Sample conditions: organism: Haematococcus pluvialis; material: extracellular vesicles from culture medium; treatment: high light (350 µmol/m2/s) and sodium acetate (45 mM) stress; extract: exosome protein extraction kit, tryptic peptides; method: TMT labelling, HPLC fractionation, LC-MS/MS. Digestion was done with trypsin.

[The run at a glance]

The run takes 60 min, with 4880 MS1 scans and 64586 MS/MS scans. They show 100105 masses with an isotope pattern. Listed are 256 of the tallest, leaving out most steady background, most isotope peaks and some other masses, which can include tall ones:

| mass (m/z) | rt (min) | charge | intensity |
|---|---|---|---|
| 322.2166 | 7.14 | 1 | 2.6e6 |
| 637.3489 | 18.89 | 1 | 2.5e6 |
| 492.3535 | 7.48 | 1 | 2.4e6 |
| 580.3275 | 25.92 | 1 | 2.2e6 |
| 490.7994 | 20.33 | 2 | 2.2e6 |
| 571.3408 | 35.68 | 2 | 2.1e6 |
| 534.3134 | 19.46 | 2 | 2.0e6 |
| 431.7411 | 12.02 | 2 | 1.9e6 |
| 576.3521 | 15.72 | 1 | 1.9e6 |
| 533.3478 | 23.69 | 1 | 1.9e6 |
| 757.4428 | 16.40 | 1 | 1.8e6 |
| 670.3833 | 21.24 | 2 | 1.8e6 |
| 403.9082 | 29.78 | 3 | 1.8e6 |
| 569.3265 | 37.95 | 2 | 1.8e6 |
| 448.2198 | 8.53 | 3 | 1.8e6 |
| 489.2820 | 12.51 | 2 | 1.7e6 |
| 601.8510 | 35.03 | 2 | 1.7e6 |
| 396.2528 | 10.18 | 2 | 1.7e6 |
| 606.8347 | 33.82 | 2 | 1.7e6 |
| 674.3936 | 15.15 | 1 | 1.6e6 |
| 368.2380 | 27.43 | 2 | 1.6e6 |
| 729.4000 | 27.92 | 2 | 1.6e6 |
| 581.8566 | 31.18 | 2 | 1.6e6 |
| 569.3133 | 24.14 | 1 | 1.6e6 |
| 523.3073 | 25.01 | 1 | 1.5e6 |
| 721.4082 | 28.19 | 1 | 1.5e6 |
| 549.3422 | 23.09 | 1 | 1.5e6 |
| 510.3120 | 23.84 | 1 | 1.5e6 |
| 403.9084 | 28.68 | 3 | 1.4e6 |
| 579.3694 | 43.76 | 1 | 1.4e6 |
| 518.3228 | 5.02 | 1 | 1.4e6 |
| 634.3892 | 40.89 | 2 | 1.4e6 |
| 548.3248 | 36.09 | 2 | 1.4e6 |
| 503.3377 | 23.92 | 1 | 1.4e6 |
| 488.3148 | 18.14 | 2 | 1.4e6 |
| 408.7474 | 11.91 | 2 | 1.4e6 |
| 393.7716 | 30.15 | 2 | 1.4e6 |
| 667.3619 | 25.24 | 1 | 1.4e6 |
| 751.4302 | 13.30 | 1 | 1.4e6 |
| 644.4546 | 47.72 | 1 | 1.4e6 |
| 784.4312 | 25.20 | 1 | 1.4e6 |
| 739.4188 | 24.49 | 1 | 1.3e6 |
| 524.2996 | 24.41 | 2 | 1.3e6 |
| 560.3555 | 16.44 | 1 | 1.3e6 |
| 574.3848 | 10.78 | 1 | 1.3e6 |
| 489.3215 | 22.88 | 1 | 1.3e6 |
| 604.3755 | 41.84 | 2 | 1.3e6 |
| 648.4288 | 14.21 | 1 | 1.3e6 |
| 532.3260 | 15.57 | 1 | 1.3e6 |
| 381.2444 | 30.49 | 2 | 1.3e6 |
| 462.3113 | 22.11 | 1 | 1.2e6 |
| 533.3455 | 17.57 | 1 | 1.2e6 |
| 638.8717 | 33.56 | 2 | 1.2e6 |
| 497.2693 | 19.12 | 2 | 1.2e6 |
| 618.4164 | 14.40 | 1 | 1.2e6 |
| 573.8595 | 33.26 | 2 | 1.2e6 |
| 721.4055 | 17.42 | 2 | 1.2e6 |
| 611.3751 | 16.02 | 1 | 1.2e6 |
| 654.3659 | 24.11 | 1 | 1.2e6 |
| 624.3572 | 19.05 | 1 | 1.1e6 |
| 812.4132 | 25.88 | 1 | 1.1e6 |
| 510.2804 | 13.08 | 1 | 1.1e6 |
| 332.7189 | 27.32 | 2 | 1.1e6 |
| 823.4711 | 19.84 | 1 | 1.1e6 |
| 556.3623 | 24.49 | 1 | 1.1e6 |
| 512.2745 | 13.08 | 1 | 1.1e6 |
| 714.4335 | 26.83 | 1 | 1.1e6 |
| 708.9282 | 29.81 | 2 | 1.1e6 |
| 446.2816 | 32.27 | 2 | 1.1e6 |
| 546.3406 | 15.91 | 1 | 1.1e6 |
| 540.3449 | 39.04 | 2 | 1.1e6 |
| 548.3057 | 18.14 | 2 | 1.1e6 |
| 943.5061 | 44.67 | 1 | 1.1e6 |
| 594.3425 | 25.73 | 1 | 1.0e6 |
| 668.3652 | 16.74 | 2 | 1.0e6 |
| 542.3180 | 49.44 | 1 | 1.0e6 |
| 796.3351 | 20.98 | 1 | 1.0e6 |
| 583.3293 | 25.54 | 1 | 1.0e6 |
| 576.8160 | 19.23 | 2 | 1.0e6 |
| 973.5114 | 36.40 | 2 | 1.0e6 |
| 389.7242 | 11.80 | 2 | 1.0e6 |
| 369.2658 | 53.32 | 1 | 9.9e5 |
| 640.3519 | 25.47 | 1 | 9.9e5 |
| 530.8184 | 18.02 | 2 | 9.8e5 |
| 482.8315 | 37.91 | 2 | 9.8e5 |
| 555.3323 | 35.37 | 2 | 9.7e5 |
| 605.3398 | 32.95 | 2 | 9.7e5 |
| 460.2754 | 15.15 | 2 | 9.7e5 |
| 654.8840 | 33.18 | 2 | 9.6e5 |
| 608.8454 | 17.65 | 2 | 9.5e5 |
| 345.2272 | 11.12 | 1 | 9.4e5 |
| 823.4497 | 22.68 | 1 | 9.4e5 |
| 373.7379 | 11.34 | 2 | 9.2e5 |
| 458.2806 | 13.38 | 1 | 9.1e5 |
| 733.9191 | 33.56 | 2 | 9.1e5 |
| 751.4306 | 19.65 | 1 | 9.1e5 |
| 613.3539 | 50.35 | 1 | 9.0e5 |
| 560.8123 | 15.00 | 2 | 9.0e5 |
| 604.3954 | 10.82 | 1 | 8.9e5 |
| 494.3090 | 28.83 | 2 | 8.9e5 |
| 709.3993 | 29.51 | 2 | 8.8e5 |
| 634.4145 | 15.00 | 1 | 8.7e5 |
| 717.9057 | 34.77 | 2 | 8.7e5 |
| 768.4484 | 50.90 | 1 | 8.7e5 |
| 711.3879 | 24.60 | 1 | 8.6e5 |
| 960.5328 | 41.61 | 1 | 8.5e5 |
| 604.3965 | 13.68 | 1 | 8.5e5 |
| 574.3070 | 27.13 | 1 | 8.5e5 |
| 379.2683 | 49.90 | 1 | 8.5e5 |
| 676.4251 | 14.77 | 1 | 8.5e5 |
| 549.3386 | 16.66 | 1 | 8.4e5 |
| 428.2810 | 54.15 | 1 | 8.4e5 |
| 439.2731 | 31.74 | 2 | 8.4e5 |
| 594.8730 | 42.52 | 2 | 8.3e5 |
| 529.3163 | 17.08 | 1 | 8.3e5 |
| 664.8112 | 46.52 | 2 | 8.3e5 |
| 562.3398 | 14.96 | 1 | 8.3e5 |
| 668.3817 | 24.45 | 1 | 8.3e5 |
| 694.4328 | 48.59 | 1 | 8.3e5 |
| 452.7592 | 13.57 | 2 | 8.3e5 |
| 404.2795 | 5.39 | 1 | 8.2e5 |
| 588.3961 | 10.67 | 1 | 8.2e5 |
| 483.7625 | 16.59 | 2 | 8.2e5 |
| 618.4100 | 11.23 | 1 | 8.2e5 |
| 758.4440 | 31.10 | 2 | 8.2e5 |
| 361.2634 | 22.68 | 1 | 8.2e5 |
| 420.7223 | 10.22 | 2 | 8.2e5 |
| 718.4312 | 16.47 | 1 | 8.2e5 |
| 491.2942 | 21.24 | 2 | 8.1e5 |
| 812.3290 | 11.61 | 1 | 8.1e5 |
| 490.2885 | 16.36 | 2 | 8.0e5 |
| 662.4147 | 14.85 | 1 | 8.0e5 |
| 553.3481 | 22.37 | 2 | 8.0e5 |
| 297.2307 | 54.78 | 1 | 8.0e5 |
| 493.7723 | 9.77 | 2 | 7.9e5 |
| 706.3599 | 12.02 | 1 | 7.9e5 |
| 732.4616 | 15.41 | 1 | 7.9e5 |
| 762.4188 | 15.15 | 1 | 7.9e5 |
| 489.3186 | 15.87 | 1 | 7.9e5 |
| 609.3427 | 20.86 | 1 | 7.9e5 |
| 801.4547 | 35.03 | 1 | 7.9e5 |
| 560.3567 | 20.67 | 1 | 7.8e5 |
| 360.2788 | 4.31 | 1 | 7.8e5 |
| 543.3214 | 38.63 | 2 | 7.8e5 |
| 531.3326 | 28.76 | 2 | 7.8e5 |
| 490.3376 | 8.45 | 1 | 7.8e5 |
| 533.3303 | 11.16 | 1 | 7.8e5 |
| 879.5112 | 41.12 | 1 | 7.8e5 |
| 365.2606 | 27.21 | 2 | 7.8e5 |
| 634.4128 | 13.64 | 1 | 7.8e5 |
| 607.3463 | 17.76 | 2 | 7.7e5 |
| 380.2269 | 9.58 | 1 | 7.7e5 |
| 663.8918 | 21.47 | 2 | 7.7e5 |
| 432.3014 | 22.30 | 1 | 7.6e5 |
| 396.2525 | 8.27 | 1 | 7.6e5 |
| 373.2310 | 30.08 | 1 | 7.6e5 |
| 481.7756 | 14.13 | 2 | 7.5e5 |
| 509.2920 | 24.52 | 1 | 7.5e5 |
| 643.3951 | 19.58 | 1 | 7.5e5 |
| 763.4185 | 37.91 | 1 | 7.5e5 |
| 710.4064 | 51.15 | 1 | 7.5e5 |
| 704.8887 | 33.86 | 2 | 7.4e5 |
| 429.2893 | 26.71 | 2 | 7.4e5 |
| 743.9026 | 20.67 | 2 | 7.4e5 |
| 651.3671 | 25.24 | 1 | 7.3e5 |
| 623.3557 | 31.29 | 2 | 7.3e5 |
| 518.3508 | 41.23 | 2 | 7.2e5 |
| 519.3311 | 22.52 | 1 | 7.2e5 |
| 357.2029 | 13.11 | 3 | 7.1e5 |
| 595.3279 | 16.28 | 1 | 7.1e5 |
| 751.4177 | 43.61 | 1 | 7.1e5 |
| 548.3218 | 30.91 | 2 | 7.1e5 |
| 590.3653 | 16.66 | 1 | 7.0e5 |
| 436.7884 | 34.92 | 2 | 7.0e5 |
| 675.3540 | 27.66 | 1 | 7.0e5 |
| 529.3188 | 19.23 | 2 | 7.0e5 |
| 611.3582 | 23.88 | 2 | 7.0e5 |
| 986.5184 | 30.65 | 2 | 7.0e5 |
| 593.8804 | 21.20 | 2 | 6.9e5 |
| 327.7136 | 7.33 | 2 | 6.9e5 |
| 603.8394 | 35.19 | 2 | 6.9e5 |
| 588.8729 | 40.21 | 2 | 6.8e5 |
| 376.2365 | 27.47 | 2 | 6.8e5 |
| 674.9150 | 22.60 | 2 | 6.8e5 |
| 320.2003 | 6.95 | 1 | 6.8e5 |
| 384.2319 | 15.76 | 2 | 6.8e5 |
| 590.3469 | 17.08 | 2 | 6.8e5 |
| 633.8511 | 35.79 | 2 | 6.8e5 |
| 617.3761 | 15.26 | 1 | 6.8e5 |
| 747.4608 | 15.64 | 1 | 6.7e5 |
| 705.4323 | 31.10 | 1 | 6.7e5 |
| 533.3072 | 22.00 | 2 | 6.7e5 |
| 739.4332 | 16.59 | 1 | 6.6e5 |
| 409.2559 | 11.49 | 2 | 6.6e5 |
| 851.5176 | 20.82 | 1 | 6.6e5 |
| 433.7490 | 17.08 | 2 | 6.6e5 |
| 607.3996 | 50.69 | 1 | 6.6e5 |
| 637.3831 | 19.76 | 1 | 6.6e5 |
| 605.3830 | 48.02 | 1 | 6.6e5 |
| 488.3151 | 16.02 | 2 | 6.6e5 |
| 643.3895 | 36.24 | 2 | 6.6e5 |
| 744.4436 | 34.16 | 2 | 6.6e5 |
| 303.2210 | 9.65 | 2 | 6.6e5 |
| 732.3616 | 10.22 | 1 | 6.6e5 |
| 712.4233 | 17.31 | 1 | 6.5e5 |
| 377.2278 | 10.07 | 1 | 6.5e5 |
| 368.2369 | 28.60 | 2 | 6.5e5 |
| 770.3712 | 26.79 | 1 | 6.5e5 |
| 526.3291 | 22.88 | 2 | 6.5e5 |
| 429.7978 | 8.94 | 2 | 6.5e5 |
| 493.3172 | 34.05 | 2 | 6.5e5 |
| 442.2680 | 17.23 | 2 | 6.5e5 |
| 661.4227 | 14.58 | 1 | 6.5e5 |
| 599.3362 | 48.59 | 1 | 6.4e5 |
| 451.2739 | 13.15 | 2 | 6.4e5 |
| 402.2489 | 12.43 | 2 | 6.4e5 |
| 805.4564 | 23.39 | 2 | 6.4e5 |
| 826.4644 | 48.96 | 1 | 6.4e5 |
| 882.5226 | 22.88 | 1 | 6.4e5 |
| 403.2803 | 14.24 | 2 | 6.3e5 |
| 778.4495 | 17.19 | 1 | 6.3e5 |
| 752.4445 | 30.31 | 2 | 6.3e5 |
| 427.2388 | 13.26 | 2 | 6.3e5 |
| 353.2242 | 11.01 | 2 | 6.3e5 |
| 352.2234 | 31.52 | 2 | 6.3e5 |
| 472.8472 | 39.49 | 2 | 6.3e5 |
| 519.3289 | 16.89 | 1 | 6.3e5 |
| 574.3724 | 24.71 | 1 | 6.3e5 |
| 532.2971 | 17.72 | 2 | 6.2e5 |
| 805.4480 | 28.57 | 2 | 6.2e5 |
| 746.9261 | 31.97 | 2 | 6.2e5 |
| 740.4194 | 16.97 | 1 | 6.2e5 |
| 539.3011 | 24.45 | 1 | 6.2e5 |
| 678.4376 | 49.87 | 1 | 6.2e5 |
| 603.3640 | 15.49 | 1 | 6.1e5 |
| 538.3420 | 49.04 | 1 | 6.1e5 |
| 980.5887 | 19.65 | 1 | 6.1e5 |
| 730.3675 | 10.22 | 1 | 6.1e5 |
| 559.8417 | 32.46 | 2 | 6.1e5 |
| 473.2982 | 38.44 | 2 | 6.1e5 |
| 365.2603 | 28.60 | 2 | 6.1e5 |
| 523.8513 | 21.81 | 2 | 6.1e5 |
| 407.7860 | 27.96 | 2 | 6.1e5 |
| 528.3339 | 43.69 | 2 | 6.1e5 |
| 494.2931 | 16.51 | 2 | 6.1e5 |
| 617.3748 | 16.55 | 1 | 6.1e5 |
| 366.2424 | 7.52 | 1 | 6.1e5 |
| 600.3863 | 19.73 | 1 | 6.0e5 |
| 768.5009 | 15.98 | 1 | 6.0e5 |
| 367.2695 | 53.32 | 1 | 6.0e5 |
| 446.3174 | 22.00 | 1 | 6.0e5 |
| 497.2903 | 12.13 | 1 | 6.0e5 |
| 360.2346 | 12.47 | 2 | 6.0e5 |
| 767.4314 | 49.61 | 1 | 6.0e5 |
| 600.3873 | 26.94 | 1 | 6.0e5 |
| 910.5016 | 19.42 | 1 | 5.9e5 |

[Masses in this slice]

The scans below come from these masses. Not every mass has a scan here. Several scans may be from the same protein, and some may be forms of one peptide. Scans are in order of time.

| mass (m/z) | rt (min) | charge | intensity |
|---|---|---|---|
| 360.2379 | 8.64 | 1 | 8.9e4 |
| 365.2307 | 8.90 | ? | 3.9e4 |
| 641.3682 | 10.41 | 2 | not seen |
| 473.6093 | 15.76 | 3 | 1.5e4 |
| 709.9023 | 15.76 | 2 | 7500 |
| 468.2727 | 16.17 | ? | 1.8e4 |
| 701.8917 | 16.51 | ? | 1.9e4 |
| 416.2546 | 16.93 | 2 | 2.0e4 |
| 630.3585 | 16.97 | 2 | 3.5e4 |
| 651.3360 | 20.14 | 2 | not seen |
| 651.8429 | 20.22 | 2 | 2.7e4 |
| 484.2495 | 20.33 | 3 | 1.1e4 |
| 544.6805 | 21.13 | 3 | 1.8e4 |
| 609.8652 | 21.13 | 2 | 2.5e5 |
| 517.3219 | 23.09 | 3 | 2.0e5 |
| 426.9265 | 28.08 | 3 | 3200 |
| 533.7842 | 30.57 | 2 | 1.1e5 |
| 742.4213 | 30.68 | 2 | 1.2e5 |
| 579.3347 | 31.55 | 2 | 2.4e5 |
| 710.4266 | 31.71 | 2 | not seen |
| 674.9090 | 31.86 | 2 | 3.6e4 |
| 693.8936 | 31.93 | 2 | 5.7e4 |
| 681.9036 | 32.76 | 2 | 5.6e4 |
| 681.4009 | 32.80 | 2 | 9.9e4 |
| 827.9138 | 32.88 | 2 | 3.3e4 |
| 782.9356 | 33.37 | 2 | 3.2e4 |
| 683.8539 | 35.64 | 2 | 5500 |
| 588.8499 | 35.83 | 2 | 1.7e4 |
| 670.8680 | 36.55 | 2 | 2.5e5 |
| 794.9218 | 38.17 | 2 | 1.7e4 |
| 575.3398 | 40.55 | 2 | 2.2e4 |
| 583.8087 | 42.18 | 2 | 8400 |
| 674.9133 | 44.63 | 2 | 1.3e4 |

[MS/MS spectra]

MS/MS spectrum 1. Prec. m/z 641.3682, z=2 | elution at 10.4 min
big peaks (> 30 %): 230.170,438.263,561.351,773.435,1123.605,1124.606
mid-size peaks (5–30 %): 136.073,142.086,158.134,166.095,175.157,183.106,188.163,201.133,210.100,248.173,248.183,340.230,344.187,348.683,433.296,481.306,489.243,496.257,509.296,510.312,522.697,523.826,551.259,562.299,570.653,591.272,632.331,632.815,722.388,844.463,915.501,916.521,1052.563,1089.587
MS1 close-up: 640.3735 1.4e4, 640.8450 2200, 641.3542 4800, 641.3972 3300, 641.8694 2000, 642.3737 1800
Peptide call: (tmt)-HAAPDGAGK(tmt)
Match probability: 99%
From: T-complex protein 1 subunit eta (HaLaN_25134, A0A699ZW49, Haematococcus lacustris)
Annotated peaks:
* 773.435 = y6
* 230.170 = tag ion
* 561.351 = y4
* 438.263 = b2
* 844.463 = y7
* 509.296 = b3
* 433.296 = y2
* 481.306 = a3
* 915.501 = y8

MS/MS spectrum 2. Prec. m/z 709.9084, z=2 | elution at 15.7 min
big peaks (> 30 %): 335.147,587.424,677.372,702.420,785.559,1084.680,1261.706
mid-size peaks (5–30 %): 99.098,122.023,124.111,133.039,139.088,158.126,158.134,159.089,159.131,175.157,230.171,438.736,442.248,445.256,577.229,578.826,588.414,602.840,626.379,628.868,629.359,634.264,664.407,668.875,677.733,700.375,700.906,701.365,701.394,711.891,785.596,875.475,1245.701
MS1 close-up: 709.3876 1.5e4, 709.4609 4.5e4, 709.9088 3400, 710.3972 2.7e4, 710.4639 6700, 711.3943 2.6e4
Peptide call: (tmt)-K(tmt)VVPSDC(cam)R
Match probability: 75%
From: Ribosomal_L2_C domain-containing protein (HaLaN_25972, A0A699ZXE9, Haematococcus lacustris), if the peptide is right
Annotated peaks:
* 335.147 = y2
* 1084.680 = b6
* 785.559 = b3
* 587.424 = b1
* 700.906 = parent-H2O++
* 701.394 = parent-NH3++
* 230.171 = tag ion
* 634.264 = y5

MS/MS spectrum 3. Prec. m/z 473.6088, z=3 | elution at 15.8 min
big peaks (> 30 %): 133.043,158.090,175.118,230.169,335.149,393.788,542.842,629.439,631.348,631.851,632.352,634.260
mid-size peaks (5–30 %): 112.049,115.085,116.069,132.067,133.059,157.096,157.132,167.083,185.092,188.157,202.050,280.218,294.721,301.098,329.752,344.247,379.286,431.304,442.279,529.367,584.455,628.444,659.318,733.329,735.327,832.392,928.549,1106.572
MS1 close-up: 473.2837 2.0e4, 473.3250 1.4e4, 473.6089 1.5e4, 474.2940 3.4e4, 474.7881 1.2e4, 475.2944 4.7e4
Peptide call: (tmt)-K(tmt)VVPSDC(cam)R
Match probability: 99%
From: Ribosomal_L2_C domain-containing protein (HaLaN_25972, A0A699ZXE9, Haematococcus lacustris)
Annotated peaks:
* 175.118 = y1
* 335.149 = y2
* 542.842 = b6++
* 634.260 = y5
* 230.169 = tag ion
* 133.043 = immonium C(cam)
* 158.090 = y1-NH3
* 733.329 = y6
* 832.392 = y7

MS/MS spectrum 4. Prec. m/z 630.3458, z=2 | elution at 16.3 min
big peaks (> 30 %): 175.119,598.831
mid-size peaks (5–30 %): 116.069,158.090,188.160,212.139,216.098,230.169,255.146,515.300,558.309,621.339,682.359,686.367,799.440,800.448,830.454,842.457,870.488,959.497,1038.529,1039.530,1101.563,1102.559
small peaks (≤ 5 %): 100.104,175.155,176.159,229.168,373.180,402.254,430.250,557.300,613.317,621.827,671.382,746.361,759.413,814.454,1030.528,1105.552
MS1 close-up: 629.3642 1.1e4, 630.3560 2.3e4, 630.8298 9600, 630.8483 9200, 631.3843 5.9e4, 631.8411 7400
Peptide call: (tmt)-AEAGQLASQR
Match probability: 99%
From: Cog4 domain-containing protein (HaLaN_22767, A0A699ZQD1, Haematococcus lacustris)
Annotated peaks:
* 175.119 = y1
* 230.169 = tag ion
* 686.367 = b5
* 621.339 = parent-H2O++
* 158.090 = y1-NH3
* 870.488 = b7
* 830.454 = y8
* 558.309 = b4
* 959.497 = y9
* 373.180 = y3-NH3
* 430.250 = b2
* 402.254 = a2
* 759.413 = y7
* 557.300 = y5-NH3

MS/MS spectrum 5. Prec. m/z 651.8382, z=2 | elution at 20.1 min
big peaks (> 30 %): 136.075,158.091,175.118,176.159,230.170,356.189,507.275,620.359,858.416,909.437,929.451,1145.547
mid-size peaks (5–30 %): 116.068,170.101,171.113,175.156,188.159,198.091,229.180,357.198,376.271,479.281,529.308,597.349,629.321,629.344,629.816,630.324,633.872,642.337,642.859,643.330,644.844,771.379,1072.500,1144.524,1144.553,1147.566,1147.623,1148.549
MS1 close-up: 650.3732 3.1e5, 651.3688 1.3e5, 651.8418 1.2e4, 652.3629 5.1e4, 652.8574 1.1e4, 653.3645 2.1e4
Peptide call: (tmt)-YNTYSAPTR via the M+1 peak
Match probability: 99%
From: A2M domain-containing protein (HaLaN_12268, A0A699Z9Z7, Haematococcus lacustris)
Annotated peaks:
* 136.075 = immonium Y
* 230.170 = tag ion
* 175.118 = y1
* 858.416 = b5
* 929.451 = b6
* 158.091 = y1-NH3
* 356.189 = y3-NH3
* 507.275 = b2
* 909.437 = y8
* 479.281 = a2
* 771.379 = b4

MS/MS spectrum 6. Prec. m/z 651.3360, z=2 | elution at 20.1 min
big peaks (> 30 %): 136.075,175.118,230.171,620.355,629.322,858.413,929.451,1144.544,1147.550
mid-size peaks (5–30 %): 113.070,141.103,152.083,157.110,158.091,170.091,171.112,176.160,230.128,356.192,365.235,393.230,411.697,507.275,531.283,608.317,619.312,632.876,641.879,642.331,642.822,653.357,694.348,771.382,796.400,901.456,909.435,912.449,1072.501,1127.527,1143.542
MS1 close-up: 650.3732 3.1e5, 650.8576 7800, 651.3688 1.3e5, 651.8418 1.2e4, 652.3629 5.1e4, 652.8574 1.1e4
Peptide call: (tmt)-YNTYSAPTR
Match probability: 99%
From: A2M domain-containing protein (HaLaN_12268, A0A699Z9Z7, Haematococcus lacustris)
Annotated peaks:
* 175.118 = y1
* 136.075 = immonium Y
* 929.451 = b6
* 858.413 = b5
* 158.091 = y1-NH3
* 771.382 = b4
* 642.822 = parent-NH3++
* 909.435 = y8
* 608.317 = b3
* 694.348 = y6
* 642.331 = parent-H2O++
* 356.192 = y3-NH3
* 507.275 = b2
* 365.235 = a1
* 531.283 = y5
* 393.230 = b1
* 901.456 = a6

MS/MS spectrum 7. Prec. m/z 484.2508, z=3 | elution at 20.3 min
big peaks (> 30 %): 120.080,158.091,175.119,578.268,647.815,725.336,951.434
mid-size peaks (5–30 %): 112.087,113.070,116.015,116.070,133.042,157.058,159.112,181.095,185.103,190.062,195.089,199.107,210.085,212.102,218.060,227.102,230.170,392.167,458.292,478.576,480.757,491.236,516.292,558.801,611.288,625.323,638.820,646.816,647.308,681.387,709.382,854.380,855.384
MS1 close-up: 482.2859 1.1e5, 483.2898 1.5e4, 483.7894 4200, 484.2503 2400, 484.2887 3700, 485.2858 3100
Peptide call: (tmt)-NRPEFSVGC(cam)R
Match probability: 99%
From: Golgi apparatus protein 1 (HaLaN_21358, A0A699ZM17, Haematococcus lacustris)
Annotated peaks:
* 120.080 = immonium F
* 158.091 = y1-NH3
* 578.268 = y5
* 175.119 = y1
* 951.434 = y8
* 725.336 = y6
* 133.042 = immonium C(cam)
* 709.382 = b4-NH3
* 491.236 = y4
* 112.087 = immonium R-NH3
* 558.801 = b8++
* 218.060 = internal-GC(cam)
* 199.107 = internal-PE-CO
* 638.820 = b9++
* 190.062 = internal-GC(cam)-CO
* 230.170 = tag ion
* 480.757 = b6++
* 392.167 = y3
* 227.102 = internal-PE
* 854.380 = y7
* 478.576 = parent-NH3+++

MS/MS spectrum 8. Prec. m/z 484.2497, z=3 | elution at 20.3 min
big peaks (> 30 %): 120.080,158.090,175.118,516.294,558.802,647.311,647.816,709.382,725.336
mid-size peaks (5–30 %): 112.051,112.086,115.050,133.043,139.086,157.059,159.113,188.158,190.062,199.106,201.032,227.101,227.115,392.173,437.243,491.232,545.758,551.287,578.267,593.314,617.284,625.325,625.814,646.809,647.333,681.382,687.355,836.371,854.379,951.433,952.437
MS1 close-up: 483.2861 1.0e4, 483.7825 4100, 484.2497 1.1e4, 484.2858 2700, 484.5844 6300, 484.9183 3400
Same precursor as scan 7 and at about the same time. The peaks in common include that scan's b8++, y1, y3, y4, y5, y6, y7 and y8.
Peptide call: (tmt)-NRPEFSVGC(cam)R
Match probability: 99%
From: Golgi apparatus protein 1 (HaLaN_21358, A0A699ZM17, Haematococcus lacustris)
Annotated peaks:
* 120.080 = immonium F
* 175.118 = y1
* 158.090 = y1-NH3
* 709.382 = b4-NH3
* 558.802 = b8++
* 725.336 = y6
* 578.267 = y5
* 199.106 = internal-PE-CO
* 133.043 = immonium C(cam)
* 112.086 = immonium R-NH3
* 491.232 = y4
* 437.243 = b5++
* 392.173 = y3
* 951.433 = y8
* 227.101 = internal-PE
* 836.371 = y7-H2O
* 545.758 = y9-NH3++
* 854.379 = y7

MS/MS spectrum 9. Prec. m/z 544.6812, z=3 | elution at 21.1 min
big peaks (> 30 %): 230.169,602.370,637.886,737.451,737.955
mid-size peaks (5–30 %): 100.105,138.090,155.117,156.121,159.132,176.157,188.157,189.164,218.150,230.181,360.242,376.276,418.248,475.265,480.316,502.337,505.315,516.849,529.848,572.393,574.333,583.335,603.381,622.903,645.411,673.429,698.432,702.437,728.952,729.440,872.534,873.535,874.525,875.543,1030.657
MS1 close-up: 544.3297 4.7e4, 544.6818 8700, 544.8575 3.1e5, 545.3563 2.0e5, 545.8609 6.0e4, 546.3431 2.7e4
Peptide call: (tmt)-GTSVVK(tmt)PEK(tmt)
Match probability: 99%
From: Ribosomal_L2_C domain-containing protein (HaLaN_25972, A0A699ZXE9, Haematococcus lacustris)
Annotated peaks:
* 602.370 = y3
* 230.169 = tag ion
* 574.333 = b4
* 673.429 = y8++
* 622.903 = y7++
* 475.265 = b3
* 529.848 = y5++
* 505.315 = y2
* 376.276 = y1
* 1030.657 = b6
* 360.242 = a2
* 480.316 = y4++

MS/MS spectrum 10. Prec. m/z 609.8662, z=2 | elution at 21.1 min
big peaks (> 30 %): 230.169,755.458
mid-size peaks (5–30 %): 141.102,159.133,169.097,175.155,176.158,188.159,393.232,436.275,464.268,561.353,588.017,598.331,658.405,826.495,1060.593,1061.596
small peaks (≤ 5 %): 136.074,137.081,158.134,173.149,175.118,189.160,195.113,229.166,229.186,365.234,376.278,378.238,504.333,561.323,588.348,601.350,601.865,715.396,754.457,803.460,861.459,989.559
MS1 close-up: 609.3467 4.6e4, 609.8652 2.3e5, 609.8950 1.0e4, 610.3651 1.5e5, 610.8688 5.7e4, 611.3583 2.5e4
Peptide call: (tmt)-YAPPGQK(tmt)
Match probability: 99%
From: Ribosomal_L2_C domain-containing protein (HaLaN_25972, A0A699ZXE9, Haematococcus lacustris)
Annotated peaks:
* 230.169 = tag ion
* 755.458 = y5
* 464.268 = b2
* 658.405 = y4
* 826.495 = y6
* 393.232 = b1
* 436.275 = a2
* 561.353 = y3
* 378.238 = y5++
* 601.350 = parent-NH3++
* 376.278 = y1
* 504.333 = y2
* 561.323 = b3
* 715.396 = b5
* 365.234 = a1
* 136.074 = immonium Y

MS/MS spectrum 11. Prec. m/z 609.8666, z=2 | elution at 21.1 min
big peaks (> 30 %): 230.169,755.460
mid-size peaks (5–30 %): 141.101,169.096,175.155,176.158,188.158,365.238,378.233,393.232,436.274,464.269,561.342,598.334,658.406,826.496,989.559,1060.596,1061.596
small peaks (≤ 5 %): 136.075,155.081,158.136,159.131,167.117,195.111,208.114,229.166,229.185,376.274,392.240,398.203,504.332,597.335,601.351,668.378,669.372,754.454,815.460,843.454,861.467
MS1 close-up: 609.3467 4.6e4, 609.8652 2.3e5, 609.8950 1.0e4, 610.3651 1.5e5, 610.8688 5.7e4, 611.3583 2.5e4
The same precursor as scan 10 and at about the same time. Shared peaks include scan 10's b1, b2, y1, y2, y4, y5, y5++ and y6.
Peptide call: (tmt)-YAPPGQK(tmt)
Match probability: 98%
From: Ribosomal_L2_C domain-containing protein (HaLaN_25972, A0A699ZXE9, Haematococcus lacustris)
Annotated peaks:
* 230.169 = tag ion
* 755.460 = y5
* 464.269 = b2
* 658.406 = y4
* 393.232 = b1
* 826.496 = y6
* 365.238 = a1
* 436.274 = a2
* 378.233 = y5++
* 169.096 = internal-AP
* 141.101 = internal-AP-CO
* 376.274 = y1
* 136.075 = immonium Y
* 601.351 = parent-NH3++
* 504.332 = y2
* 155.081 = internal-PG
* 843.454 = b6
* 167.117 = internal-PP-CO
* 195.111 = internal-PP
* 815.460 = a6

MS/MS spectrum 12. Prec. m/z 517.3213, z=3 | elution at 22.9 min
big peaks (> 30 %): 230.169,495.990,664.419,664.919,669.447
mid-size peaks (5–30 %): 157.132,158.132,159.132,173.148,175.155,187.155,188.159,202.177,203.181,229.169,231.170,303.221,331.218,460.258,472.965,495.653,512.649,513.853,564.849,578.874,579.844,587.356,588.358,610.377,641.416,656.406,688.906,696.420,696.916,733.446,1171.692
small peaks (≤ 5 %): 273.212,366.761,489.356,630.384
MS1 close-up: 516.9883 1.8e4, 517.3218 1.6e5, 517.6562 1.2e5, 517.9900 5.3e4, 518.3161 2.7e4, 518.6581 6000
Peptide call: (tmt)-TEK(tmt)PM(ox)LK(tmt)
Match probability: 50%
From: Ribosomal_L2_C domain-containing protein (HaLaN_25972, A0A699ZXE9, Haematococcus lacustris), if the peptide is right
Annotated peaks:
* 495.990 = parent-CH4SO+++
* 230.169 = tag ion
* 669.447 = y4-CH4SO
* 610.377 = y6++
* 331.218 = b1
* 303.221 = a1
* 733.446 = y4
* 460.258 = b2
* 489.356 = y2

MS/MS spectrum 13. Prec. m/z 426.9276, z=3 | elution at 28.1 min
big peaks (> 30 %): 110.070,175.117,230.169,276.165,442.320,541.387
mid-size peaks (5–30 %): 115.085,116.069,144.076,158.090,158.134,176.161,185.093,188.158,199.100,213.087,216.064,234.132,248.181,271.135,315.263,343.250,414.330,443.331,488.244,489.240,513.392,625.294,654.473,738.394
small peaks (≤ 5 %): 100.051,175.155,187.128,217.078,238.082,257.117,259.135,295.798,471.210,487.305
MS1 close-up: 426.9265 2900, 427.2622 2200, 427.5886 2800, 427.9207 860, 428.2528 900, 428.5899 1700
Peptide call: (tmt)-LVVIHPDTR
Match probability: 99%
From: CBS domain-containing protein (HaLaN_01509, A0A699Y9K5, Haematococcus lacustris)
Annotated peaks:
* 110.070 = immonium H
* 230.169 = tag ion
* 442.320 = b2
* 541.387 = b3
* 175.117 = y1
* 276.165 = y2
* 343.250 = b1
* 654.473 = b4
* 158.090 = y1-NH3
* 488.244 = y4
* 738.394 = y6
* 185.093 = internal-PD-CO
* 315.263 = a1
* 213.087 = internal-PD
* 414.330 = a2
* 513.392 = a3
* 625.294 = y5
* 259.135 = y2-NH3
* 471.210 = y4-NH3

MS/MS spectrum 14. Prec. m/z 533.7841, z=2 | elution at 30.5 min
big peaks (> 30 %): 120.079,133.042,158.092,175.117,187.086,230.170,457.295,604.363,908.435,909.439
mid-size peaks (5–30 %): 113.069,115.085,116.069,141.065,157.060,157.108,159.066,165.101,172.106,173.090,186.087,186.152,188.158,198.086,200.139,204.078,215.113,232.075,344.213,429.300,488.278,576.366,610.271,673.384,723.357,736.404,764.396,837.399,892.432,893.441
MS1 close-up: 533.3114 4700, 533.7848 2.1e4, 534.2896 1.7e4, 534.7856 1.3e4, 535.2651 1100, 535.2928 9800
Peptide call: (tmt)-NIFC(cam)AGR
Match probability: 99%
From: T-complex protein 1 subunit eta (HaLaN_25134, A0A699ZW49, Haematococcus lacustris)
Annotated peaks:
* 175.117 = y1
* 158.092 = y1-NH3
* 230.170 = tag ion
* 120.079 = immonium F
* 604.363 = b3
* 133.042 = immonium C(cam)
* 457.295 = b2
* 215.113 = y2-NH3
* 610.271 = y5
* 764.396 = b4
* 723.357 = y6
* 204.078 = internal-C(cam)A-CO
* 157.108 = y1-H2O
* 344.213 = b1
* 232.075 = internal-C(cam)A
* 736.404 = a4
* 429.300 = a2
* 576.366 = a3

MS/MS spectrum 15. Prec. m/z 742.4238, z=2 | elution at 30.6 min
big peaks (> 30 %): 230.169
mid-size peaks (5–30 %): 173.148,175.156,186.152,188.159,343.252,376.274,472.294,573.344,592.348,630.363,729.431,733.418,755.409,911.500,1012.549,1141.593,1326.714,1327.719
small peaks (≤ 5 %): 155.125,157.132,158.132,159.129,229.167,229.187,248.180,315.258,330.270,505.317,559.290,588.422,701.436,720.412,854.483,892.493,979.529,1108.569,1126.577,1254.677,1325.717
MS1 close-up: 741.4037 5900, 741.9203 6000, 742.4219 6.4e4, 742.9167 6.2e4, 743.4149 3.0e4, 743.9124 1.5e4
Peptide call: (tmt)-IETGVYSEK(tmt)
Match probability: 99%
From: Protein kinase domain-containing protein (HaLaN_00898, A0A699YAD3, Haematococcus lacustris)
Annotated peaks:
* 230.169 = tag ion
* 755.409 = y4
* 472.294 = b2
* 729.431 = b5
* 1141.593 = y8
* 1012.549 = y7
* 911.500 = y6
* 343.252 = b1
* 733.418 = parent-H2O++
* 592.348 = y3
* 573.344 = b3
* 630.363 = b4
* 376.274 = y1
* 892.493 = b6
* 701.436 = a5
* 315.258 = a1
* 979.529 = b7
* 1108.569 = b8
* 505.317 = y2
* 854.483 = y5

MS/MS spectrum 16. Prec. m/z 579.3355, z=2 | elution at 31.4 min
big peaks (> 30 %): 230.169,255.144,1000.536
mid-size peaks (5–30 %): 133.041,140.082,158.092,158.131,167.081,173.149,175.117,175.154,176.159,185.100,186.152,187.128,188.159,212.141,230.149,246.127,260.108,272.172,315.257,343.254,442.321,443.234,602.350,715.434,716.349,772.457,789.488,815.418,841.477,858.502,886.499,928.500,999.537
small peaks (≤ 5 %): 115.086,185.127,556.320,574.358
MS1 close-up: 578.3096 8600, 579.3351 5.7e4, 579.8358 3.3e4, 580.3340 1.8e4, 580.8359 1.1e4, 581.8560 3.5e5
Peptide call: (tmt)-LVC(cam)IGNPR
Match probability: 99%
From: ABC transporter domain-containing protein (HaLaN_20033, A0A699ZIX0, Haematococcus lacustris)
Annotated peaks:
* 230.169 = tag ion
* 255.144 = y2-NH3
* 175.117 = y1
* 815.418 = y7
* 886.499 = b6
* 602.350 = b3
* 772.457 = b5
* 716.349 = y6
* 158.092 = y1-NH3
* 272.172 = y2
* 343.254 = b1
* 442.321 = b2
* 133.041 = immonium C(cam)
* 715.434 = b4
* 260.108 = internal-VC(cam)
* 315.257 = a1
* 858.502 = a6
* 443.234 = y4
* 556.320 = y5
* 574.358 = a3

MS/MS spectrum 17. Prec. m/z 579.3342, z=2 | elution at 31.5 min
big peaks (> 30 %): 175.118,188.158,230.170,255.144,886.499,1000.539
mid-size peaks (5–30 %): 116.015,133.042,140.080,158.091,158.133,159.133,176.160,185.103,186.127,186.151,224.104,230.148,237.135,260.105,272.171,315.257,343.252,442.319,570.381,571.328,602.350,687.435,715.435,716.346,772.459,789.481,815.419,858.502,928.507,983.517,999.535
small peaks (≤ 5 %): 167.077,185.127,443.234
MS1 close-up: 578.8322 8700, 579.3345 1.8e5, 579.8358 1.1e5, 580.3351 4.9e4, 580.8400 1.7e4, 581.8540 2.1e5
The same precursor as scan 16 and at about the same time. The peaks in common include that scan's b4, b5, b6, y1, y2, y4, y6 and y7.
Peptide call: (tmt)-LVC(cam)IGNPR
Match probability: 99%
From: ABC transporter domain-containing protein (HaLaN_20033, A0A699ZIX0, Haematococcus lacustris)
Annotated peaks:
* 230.170 = tag ion
* 255.144 = y2-NH3
* 175.118 = y1
* 886.499 = b6
* 772.459 = b5
* 158.091 = y1-NH3
* 602.350 = b3
* 716.346 = y6
* 815.419 = y7
* 442.319 = b2
* 715.435 = b4
* 272.171 = y2
* 133.042 = immonium C(cam)
* 343.252 = b1
* 315.257 = a1
* 858.502 = a6
* 687.435 = a4
* 260.105 = internal-VC(cam)
* 443.234 = y4

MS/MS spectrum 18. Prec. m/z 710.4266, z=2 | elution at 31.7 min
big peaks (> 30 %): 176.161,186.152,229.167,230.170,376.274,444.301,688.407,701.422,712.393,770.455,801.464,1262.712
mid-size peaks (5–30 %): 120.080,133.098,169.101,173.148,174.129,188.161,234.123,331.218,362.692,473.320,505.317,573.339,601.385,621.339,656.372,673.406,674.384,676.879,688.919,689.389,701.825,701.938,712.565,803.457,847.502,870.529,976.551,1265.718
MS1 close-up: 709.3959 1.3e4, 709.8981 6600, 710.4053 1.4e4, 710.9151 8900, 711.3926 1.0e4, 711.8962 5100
Peptide call: (tmt)-TLETQLEK(tmt)
Match probability: 99%
From: Aldo_ket_red domain-containing protein (HaLaN_01381, A0A699YL55, Haematococcus lacustris)
Annotated peaks:
* 230.170 = tag ion
* 376.274 = y1
* 444.301 = b2
* 701.422 = parent-H2O++
* 573.339 = b3
* 505.317 = y2
* 847.502 = y5
* 656.372 = b4-H2O
* 674.384 = b4
* 601.385 = y3-NH3
* 976.551 = y6
* 331.218 = b1

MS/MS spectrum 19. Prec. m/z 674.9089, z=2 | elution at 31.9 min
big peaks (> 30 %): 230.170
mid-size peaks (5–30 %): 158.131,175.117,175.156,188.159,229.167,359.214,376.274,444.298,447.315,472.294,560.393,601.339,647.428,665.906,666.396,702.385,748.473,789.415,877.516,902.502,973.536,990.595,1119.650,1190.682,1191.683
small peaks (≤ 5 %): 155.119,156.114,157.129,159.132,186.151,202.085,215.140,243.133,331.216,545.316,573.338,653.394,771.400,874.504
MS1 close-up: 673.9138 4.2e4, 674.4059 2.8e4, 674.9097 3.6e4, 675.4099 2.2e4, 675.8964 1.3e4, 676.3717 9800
Peptide call: (tmt)-ELETSLAK(tmt)
Match probability: 99%
From: Clp ATPase C-terminal domain-containing protein (HaLaN_18908, A0A699ZS50, Haematococcus lacustris)
Annotated peaks:
* 230.170 = tag ion
* 748.473 = y5
* 990.595 = y7
* 601.339 = b3
* 702.385 = b4
* 877.516 = y6
* 665.906 = parent-H2O++
* 647.428 = y4
* 376.274 = y1
* 789.415 = b5
* 560.393 = y3
* 973.536 = b7
* 359.214 = b1
* 902.502 = b6
* 472.294 = b2
* 447.315 = y2
* 444.298 = a2
* 666.396 = parent-NH3++
* 573.338 = a3
* 243.133 = internal-LE
* 874.504 = a6
* 331.216 = a1
* 771.400 = b5-H2O
* 215.140 = internal-LE-CO

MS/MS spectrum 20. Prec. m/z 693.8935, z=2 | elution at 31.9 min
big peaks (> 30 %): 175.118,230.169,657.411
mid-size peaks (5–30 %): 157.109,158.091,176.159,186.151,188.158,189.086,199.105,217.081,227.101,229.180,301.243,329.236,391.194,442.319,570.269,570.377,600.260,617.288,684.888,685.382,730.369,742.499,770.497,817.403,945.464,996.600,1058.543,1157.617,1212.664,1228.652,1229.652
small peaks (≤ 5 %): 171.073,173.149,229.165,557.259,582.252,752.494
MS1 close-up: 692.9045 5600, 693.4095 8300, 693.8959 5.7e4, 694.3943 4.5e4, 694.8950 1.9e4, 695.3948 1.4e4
Peptide call: (tmt)-VLQSLPESER
Match probability: 99%
From: Aminoacyl-tRNA synthetase class Ia domain-containing protein (HaLaN_25764, A0A6A0A491, Haematococcus lacustris)
Annotated peaks:
* 175.118 = y1
* 230.169 = tag ion
* 657.411 = b4
* 770.497 = b5
* 1058.543 = y9
* 329.236 = b1
* 158.091 = y1-NH3
* 570.377 = b3
* 600.260 = y5-NH3
* 685.382 = parent-NH3++
* 227.101 = internal-PE
* 199.105 = internal-PE-CO
* 817.403 = y7
* 684.888 = parent-H2O++
* 301.243 = a1
* 189.086 = internal-ES-CO
* 945.464 = y8
* 442.319 = b2
* 617.288 = y5
* 217.081 = internal-ES
* 391.194 = y3
* 742.499 = a5
* 730.369 = y6
* 996.600 = b7
* 157.109 = y1-H2O
* 1212.664 = b9
* 752.494 = b5-H2O

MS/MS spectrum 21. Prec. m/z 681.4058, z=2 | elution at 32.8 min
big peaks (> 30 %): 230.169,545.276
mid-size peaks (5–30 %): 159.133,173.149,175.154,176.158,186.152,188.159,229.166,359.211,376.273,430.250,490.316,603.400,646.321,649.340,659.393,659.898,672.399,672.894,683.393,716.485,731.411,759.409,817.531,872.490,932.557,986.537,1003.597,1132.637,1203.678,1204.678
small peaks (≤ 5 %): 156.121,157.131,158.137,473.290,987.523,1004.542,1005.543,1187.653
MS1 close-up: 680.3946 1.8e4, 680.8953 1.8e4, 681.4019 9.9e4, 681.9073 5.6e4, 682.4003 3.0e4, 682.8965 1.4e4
Peptide call: (tmt)-AEDTIINK(tmt)
Match probability: 40%
Alternatives: (tmt)-AEDTINIK(tmt) - 35%
These differ by one swap of neighbours.
Annotated peaks, assuming the first:
* 230.169 = tag ion
* 545.276 = b3
* 817.531 = y5
* 759.409 = b5
* 672.894 = parent-NH3++
* 490.316 = y2
* 603.400 = y3
* 872.490 = b6
* 646.321 = b4
* 672.399 = parent-H2O++
* 932.557 = y6
* 430.250 = b2
* 376.273 = y1
* 731.411 = a5
* 716.485 = y4
* 986.537 = b7
* 473.290 = y2-NH3

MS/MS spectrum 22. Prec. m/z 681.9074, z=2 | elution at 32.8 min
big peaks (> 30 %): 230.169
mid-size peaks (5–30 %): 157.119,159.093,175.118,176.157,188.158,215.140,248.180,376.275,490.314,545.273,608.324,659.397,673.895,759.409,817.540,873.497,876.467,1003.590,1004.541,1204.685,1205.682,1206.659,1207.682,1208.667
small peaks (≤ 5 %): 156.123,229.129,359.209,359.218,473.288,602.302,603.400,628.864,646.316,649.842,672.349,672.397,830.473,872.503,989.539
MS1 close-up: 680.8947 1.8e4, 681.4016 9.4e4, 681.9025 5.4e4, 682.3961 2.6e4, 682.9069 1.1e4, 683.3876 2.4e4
Peptide call: (tmt)-AEDTINIK(tmt) via the M+1 peak
Match probability: 65%
Alternatives: (tmt)-AEDTIINK(tmt) via the M+1 peak - 25%
These differ by one swap of neighbours.
From: Lysine--tRNA ligase (HaLaN_06828, A0A699YQ06, Haematococcus lacustris), if the peptide is right
Annotated peaks, assuming the first:
* 230.169 = tag ion
* 545.273 = b3
* 759.409 = b5
* 817.540 = y5
* 376.275 = y1
* 672.397 = parent-H2O++
* 603.400 = y3
* 646.316 = b4

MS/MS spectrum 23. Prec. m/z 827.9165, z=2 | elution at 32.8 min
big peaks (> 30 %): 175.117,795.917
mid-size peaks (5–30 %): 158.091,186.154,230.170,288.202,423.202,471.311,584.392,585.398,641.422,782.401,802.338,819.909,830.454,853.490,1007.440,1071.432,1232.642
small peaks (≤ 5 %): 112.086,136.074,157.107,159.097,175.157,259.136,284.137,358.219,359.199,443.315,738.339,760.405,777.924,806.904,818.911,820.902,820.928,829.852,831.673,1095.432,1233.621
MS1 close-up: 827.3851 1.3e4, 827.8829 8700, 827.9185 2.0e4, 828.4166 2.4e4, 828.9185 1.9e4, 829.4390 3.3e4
Peptide call: (tmt)-QLLGPDTYDM(ox)TR
Match probability: 99%
From: PHM7_cyt domain-containing protein (HaLaN_22842, A0A699ZUR8, Haematococcus lacustris)
Annotated peaks:
* 795.917 = parent-CH4SO++
* 175.117 = y1
* 158.091 = y1-NH3
* 853.490 = b6
* 471.311 = b2
* 641.422 = b4
* 584.392 = b3
* 230.170 = tag ion
* 1232.642 = b9
* 802.338 = y6
* 423.202 = y3
* 1007.440 = y9-CH4SO
* 1071.432 = y9
* 157.107 = y1-H2O
* 112.086 = immonium R-NH3
* 136.074 = immonium Y
* 443.315 = a2
* 818.911 = parent-H2O++
* 259.136 = y2-NH3
* 738.339 = y6-CH4SO

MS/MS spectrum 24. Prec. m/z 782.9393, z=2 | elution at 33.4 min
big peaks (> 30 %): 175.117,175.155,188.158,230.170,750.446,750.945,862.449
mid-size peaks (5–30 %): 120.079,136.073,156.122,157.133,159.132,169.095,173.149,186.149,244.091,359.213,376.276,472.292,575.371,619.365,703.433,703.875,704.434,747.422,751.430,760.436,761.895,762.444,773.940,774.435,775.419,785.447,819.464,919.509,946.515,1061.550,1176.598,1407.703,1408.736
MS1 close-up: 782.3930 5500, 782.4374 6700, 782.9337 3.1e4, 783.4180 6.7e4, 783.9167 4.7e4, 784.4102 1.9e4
Peptide call: (tmt)-ELFQDQAGAK(tmt)
Match probability: 99%
From: Lysine--tRNA ligase (HaLaN_06828, A0A699YQ06, Haematococcus lacustris)
Annotated peaks:
* 230.170 = tag ion
* 862.449 = b5
* 774.435 = parent-H2O++ isotope
* 619.365 = b3
* 703.433 = y5
* 376.276 = y1
* 359.213 = b1
* 575.371 = y4
* 472.292 = b2
* 773.940 = parent-H2O++
* 1061.550 = b7
* 946.515 = y7
* 747.422 = b4
* 120.079 = immonium F

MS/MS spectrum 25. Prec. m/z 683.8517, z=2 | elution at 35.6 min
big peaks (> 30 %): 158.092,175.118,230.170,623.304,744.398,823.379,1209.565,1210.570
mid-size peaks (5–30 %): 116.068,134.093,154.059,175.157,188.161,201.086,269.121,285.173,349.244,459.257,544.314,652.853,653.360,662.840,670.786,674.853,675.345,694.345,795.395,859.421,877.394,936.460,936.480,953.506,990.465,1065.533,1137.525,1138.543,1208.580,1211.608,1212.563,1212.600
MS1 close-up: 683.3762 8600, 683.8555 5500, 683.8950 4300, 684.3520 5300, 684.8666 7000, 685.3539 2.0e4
Peptide call: (tmt)-FMDAELQQR
Match probability: 99%
From: Alpha_adaptinC2 domain-containing protein (HaLaN_33114, A0A6A0ALH6, Haematococcus lacustris)
Annotated peaks:
* 175.118 = y1
* 823.379 = b5
* 744.398 = y6
* 158.092 = y1-NH3
* 623.304 = b3
* 230.170 = tag ion
* 990.465 = y8
* 859.421 = y7
* 936.460 = b6
* 675.345 = parent-NH3++
* 674.853 = parent-H2O++
* 694.345 = b4
* 349.244 = a1
* 544.314 = y4
* 201.086 = internal-AE

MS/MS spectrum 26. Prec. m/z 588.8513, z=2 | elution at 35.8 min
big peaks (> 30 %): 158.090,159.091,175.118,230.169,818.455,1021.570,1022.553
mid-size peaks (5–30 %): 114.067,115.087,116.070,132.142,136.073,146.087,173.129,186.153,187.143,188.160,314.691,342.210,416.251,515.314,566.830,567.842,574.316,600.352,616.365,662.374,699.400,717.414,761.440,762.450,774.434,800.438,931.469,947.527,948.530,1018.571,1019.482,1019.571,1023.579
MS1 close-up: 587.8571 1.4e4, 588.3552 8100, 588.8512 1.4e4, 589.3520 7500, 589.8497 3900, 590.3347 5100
Peptide call: (tmt)-WVTTTIAR
Match probability: 99%
From: A2M domain-containing protein (HaLaN_12268, A0A699Z9Z7, Haematococcus lacustris)
Annotated peaks:
* 175.118 = y1
* 158.090 = y1-NH3
* 230.169 = tag ion
* 159.091 = immonium W
* 818.455 = b5
* 515.314 = b2
* 416.251 = b1
* 717.414 = b4
* 761.440 = y7
* 800.438 = b5-H2O
* 662.374 = y6
* 342.210 = y3-NH3
* 616.365 = b3
* 699.400 = b4-H2O

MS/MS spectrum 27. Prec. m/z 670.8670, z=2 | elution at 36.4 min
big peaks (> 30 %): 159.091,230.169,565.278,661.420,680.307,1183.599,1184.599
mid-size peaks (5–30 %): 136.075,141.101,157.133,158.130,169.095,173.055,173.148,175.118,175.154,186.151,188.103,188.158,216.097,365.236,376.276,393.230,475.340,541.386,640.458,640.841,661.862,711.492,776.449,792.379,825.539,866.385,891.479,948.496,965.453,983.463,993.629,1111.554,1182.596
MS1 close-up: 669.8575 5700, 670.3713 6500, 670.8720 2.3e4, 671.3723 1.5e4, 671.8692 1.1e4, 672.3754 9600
Peptide call: (tmt)-YGDDWVK(tmt)
Match probability: 99%
From: Alpha-1,4 glucan phosphorylase (HaLaN_27737, A0A6A0A8T0, Haematococcus lacustris)
Annotated peaks:
* 230.169 = tag ion
* 680.307 = b4
* 661.420 = y3
* 565.278 = b3
* 159.091 = immonium W
* 776.449 = y4
* 948.496 = y6
* 965.453 = b6
* 376.276 = y1
* 136.075 = immonium Y
* 475.340 = y2
* 866.385 = b5
* 661.862 = parent-H2O++
* 365.236 = a1
* 891.479 = y5
* 393.230 = b1
* 173.055 = internal-GD

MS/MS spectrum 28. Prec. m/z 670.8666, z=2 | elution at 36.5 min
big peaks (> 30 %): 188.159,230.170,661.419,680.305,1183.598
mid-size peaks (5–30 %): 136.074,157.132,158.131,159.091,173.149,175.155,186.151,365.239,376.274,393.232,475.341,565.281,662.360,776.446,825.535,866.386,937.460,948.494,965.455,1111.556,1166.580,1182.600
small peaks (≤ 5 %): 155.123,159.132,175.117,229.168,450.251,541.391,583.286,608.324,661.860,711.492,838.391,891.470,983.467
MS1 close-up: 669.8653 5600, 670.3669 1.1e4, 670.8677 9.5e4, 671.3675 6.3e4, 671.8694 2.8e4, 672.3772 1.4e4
The same precursor as scan 27 and at about the same time. Shared peaks include scan 27's b5, b6, y1, y2, y3, y4, y5 and y6.
Peptide call: (tmt)-YGDDWVK(tmt)
Match probability: 99%
From: Alpha-1,4 glucan phosphorylase (HaLaN_27737, A0A6A0A8T0, Haematococcus lacustris)
Annotated peaks:
* 230.170 = tag ion
* 680.305 = b4
* 661.419 = y3
* 565.281 = b3
* 776.446 = y4
* 159.091 = immonium W
* 376.274 = y1
* 948.494 = y6
* 866.386 = b5
* 965.455 = b6
* 475.341 = y2
* 393.232 = b1
* 136.074 = immonium Y
* 365.239 = a1
* 937.460 = a6
* 662.360 = parent-H2O++ isotope
* 450.251 = b2
* 661.860 = parent-H2O++
* 891.470 = y5
* 838.391 = a5

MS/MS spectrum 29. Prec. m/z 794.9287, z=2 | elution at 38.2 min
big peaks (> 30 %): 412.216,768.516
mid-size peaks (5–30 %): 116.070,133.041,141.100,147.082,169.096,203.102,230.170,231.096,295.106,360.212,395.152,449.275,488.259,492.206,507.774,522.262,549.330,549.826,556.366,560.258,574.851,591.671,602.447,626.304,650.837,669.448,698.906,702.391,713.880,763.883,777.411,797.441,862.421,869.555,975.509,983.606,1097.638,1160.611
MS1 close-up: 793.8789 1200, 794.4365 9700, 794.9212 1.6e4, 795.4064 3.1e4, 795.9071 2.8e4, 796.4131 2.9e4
Peptide call: (tmt)-VVQLVTNNPTM(ox)Q
Match probability: 99%
From: Alpha_adaptinC2 domain-containing protein (HaLaN_33114, A0A6A0ALH6, Haematococcus lacustris)
Annotated peaks:
* 768.516 = b5
* 230.170 = tag ion
* 556.366 = b3
* 1097.638 = b8
* 492.206 = y4
* 869.555 = b6
* 983.606 = b7
* 669.448 = b4
* 395.152 = y3

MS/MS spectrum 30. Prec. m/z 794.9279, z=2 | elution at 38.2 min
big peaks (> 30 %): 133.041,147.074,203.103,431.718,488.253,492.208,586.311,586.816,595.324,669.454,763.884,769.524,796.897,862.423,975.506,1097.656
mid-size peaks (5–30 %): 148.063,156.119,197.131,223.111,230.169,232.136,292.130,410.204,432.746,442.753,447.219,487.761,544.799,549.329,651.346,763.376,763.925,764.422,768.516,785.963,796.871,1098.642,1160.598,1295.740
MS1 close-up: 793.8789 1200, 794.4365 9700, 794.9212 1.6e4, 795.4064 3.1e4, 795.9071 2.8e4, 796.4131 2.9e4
Peptide call: (tmt)-VVQLVTNNPTM(ox)Q
Match probability: 50%
From: Alpha_adaptinC2 domain-containing protein (HaLaN_33114, A0A6A0ALH6, Haematococcus lacustris), if the peptide is right
Annotated peaks:
* 669.454 = b4
* 147.074 = y1
* 492.208 = y4
* 1097.656 = b8
* 768.516 = b5
* 1295.740 = b10
* 230.169 = tag ion

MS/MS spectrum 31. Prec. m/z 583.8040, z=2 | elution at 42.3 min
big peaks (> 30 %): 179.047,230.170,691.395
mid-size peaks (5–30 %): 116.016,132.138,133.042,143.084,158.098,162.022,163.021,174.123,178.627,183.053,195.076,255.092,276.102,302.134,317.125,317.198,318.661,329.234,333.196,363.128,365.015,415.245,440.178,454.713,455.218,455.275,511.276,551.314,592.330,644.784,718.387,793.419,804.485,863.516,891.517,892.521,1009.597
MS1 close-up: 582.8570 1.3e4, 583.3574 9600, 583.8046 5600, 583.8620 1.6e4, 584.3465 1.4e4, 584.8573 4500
Peptide call: (tmt)-SFQVLSPC(cam)
Match probability: 99%
From: Lysine--tRNA ligase (HaLaN_06828, A0A699YQ06, Haematococcus lacustris)
Annotated peaks:
* 179.047 = y1
* 691.395 = b4
* 230.170 = tag ion
* 592.330 = b3
* 133.042 = immonium C(cam)
* 276.102 = y2
* 804.485 = b5
* 892.521 = b6 isotope
* 891.517 = b6
* 863.516 = a6
* 363.128 = y3
* 317.198 = b1

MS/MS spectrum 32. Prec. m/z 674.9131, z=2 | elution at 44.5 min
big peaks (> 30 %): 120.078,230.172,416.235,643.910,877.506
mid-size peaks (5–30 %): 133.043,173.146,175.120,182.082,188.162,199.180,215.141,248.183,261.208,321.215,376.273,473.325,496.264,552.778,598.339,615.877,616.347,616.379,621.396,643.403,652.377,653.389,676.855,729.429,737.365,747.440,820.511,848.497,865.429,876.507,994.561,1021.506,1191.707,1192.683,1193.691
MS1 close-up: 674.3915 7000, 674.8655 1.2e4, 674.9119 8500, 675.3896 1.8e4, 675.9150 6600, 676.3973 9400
Peptide call: (tmt)-GELSIFPK(tmt)
Match probability: 99%
From: Lysine--tRNA ligase (HaLaN_06828, A0A699YQ06, Haematococcus lacustris)
Annotated peaks:
* 416.235 = b2
* 120.078 = immonium F
* 876.507 = b6
* 473.325 = y2
* 376.273 = y1
* 616.347 = b4
* 598.339 = b4-H2O
* 729.429 = b5
* 820.511 = y5

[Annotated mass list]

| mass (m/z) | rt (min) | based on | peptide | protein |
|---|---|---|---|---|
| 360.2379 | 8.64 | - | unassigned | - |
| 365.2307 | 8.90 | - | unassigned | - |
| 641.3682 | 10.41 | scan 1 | (tmt)-HAAPDGAGK(tmt) | T-complex protein 1 subunit eta (A0A699ZW49) |
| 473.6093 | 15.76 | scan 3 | (tmt)-K(tmt)VVPSDC(cam)R | Ribosomal_L2_C domain-containing protein (A0A699ZXE9) |
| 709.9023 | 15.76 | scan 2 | (tmt)-K(tmt)VVPSDC(cam)R (uncertain) | Ribosomal_L2_C domain-containing protein (A0A699ZXE9), if the peptide is right |
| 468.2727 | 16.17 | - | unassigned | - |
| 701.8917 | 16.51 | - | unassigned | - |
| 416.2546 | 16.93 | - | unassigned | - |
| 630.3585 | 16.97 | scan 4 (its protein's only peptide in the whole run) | (tmt)-AEAGQLASQR | Cog4 domain-containing protein (A0A699ZQD1) (rests on one peptide) |
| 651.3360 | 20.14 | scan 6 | (tmt)-YNTYSAPTR | A2M domain-containing protein (A0A699Z9Z7) |
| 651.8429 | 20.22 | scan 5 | (tmt)-YNTYSAPTR via the M+1 peak | A2M domain-containing protein (A0A699Z9Z7) |
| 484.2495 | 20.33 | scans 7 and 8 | (tmt)-NRPEFSVGC(cam)R | Golgi apparatus protein 1 (A0A699ZM17) |
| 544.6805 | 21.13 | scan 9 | (tmt)-GTSVVK(tmt)PEK(tmt) | Ribosomal_L2_C domain-containing protein (A0A699ZXE9) |
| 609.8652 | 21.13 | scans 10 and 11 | (tmt)-YAPPGQK(tmt) | Ribosomal_L2_C domain-containing protein (A0A699ZXE9) |
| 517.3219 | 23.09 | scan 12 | (tmt)-TEK(tmt)PM(ox)LK(tmt) (only a guess) | Ribosomal_L2_C domain-containing protein (A0A699ZXE9), if the peptide is right |
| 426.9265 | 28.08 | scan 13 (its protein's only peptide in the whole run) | (tmt)-LVVIHPDTR | CBS domain-containing protein (A0A699Y9K5) (rests on one peptide) |
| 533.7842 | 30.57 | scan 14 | (tmt)-NIFC(cam)AGR | T-complex protein 1 subunit eta (A0A699ZW49) |
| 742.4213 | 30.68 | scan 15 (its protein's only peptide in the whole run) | (tmt)-IETGVYSEK(tmt) | Protein kinase domain-containing protein (A0A699YAD3) (rests on one peptide) |
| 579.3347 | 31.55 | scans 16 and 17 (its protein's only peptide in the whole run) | (tmt)-LVC(cam)IGNPR | ABC transporter domain-containing protein (A0A699ZIX0) (rests on one peptide) |
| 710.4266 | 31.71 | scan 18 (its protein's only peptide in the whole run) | (tmt)-TLETQLEK(tmt) | Aldo_ket_red domain-containing protein (A0A699YL55) (rests on one peptide) |
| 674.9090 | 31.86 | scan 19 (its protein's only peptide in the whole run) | (tmt)-ELETSLAK(tmt) | Clp ATPase C-terminal domain-containing protein (A0A699ZS50) (rests on one peptide) |
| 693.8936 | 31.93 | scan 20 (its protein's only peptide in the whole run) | (tmt)-VLQSLPESER | Aminoacyl-tRNA synthetase class Ia domain-containing protein (A0A6A0A491) (rests on one peptide) |
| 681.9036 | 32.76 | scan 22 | (tmt)-AEDTINIK(tmt) via the M+1 peak (uncertain) | Lysine--tRNA ligase (A0A699YQ06), if the peptide is right |
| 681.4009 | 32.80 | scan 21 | (tmt)-AEDTIINK(tmt) (only a guess) | - |
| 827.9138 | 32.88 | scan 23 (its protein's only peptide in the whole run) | (tmt)-QLLGPDTYDM(ox)TR | PHM7_cyt domain-containing protein (A0A699ZUR8) (rests on one peptide) |
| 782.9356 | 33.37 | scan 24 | (tmt)-ELFQDQAGAK(tmt) | Lysine--tRNA ligase (A0A699YQ06) |
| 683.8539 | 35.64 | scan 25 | (tmt)-FMDAELQQR | Alpha_adaptinC2 domain-containing protein (A0A6A0ALH6) |
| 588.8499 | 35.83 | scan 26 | (tmt)-WVTTTIAR | A2M domain-containing protein (A0A699Z9Z7) |
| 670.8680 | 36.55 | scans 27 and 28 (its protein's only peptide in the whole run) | (tmt)-YGDDWVK(tmt) | Alpha-1,4 glucan phosphorylase (A0A6A0A8T0) (rests on one peptide) |
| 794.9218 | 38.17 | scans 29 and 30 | (tmt)-VVQLVTNNPTM(ox)Q | Alpha_adaptinC2 domain-containing protein (A0A6A0ALH6) |
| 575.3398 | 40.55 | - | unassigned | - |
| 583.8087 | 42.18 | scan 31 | (tmt)-SFQVLSPC(cam) | Lysine--tRNA ligase (A0A699YQ06) |
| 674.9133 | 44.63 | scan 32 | (tmt)-GELSIFPK(tmt) | Lysine--tRNA ligase (A0A699YQ06) |

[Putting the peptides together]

- Scans 1 and 14: 2 peptides of T-complex protein 1 subunit eta (HaLaN_25134, A0A699ZW49, Haematococcus lacustris). These scans cover residues 243-249 and 387-395 of its 467 residues.
- Scans 3, 9, 10 and 11: 3 peptides of Ribosomal_L2_C domain-containing protein (HaLaN_25972, A0A699ZXE9, Haematococcus lacustris). These scans cover residues 181-188, 253-259 and 273-281 of its 282 residues. Scans 2 and 12 may belong here too.
- Scans 5, 6 and 26: 2 peptides of A2M domain-containing protein (HaLaN_12268, A0A699Z9Z7, Haematococcus lacustris). These scans cover residues 55-62 and 236-244 of its 718 residues.
- Scans 24, 31 and 32: 3 peptides of Lysine--tRNA ligase (HaLaN_06828, A0A699YQ06, Haematococcus lacustris). These scans cover residues 142-157 and 456-465 of its 506 residues. Scan 22 may belong here too.
- Scans 25 and 29: 2 peptides of Alpha_adaptinC2 domain-containing protein (HaLaN_33114, A0A6A0ALH6, Haematococcus lacustris). These scans cover residues 17-28 and 100-108 of its 113 residues. Scan 30 may belong here too.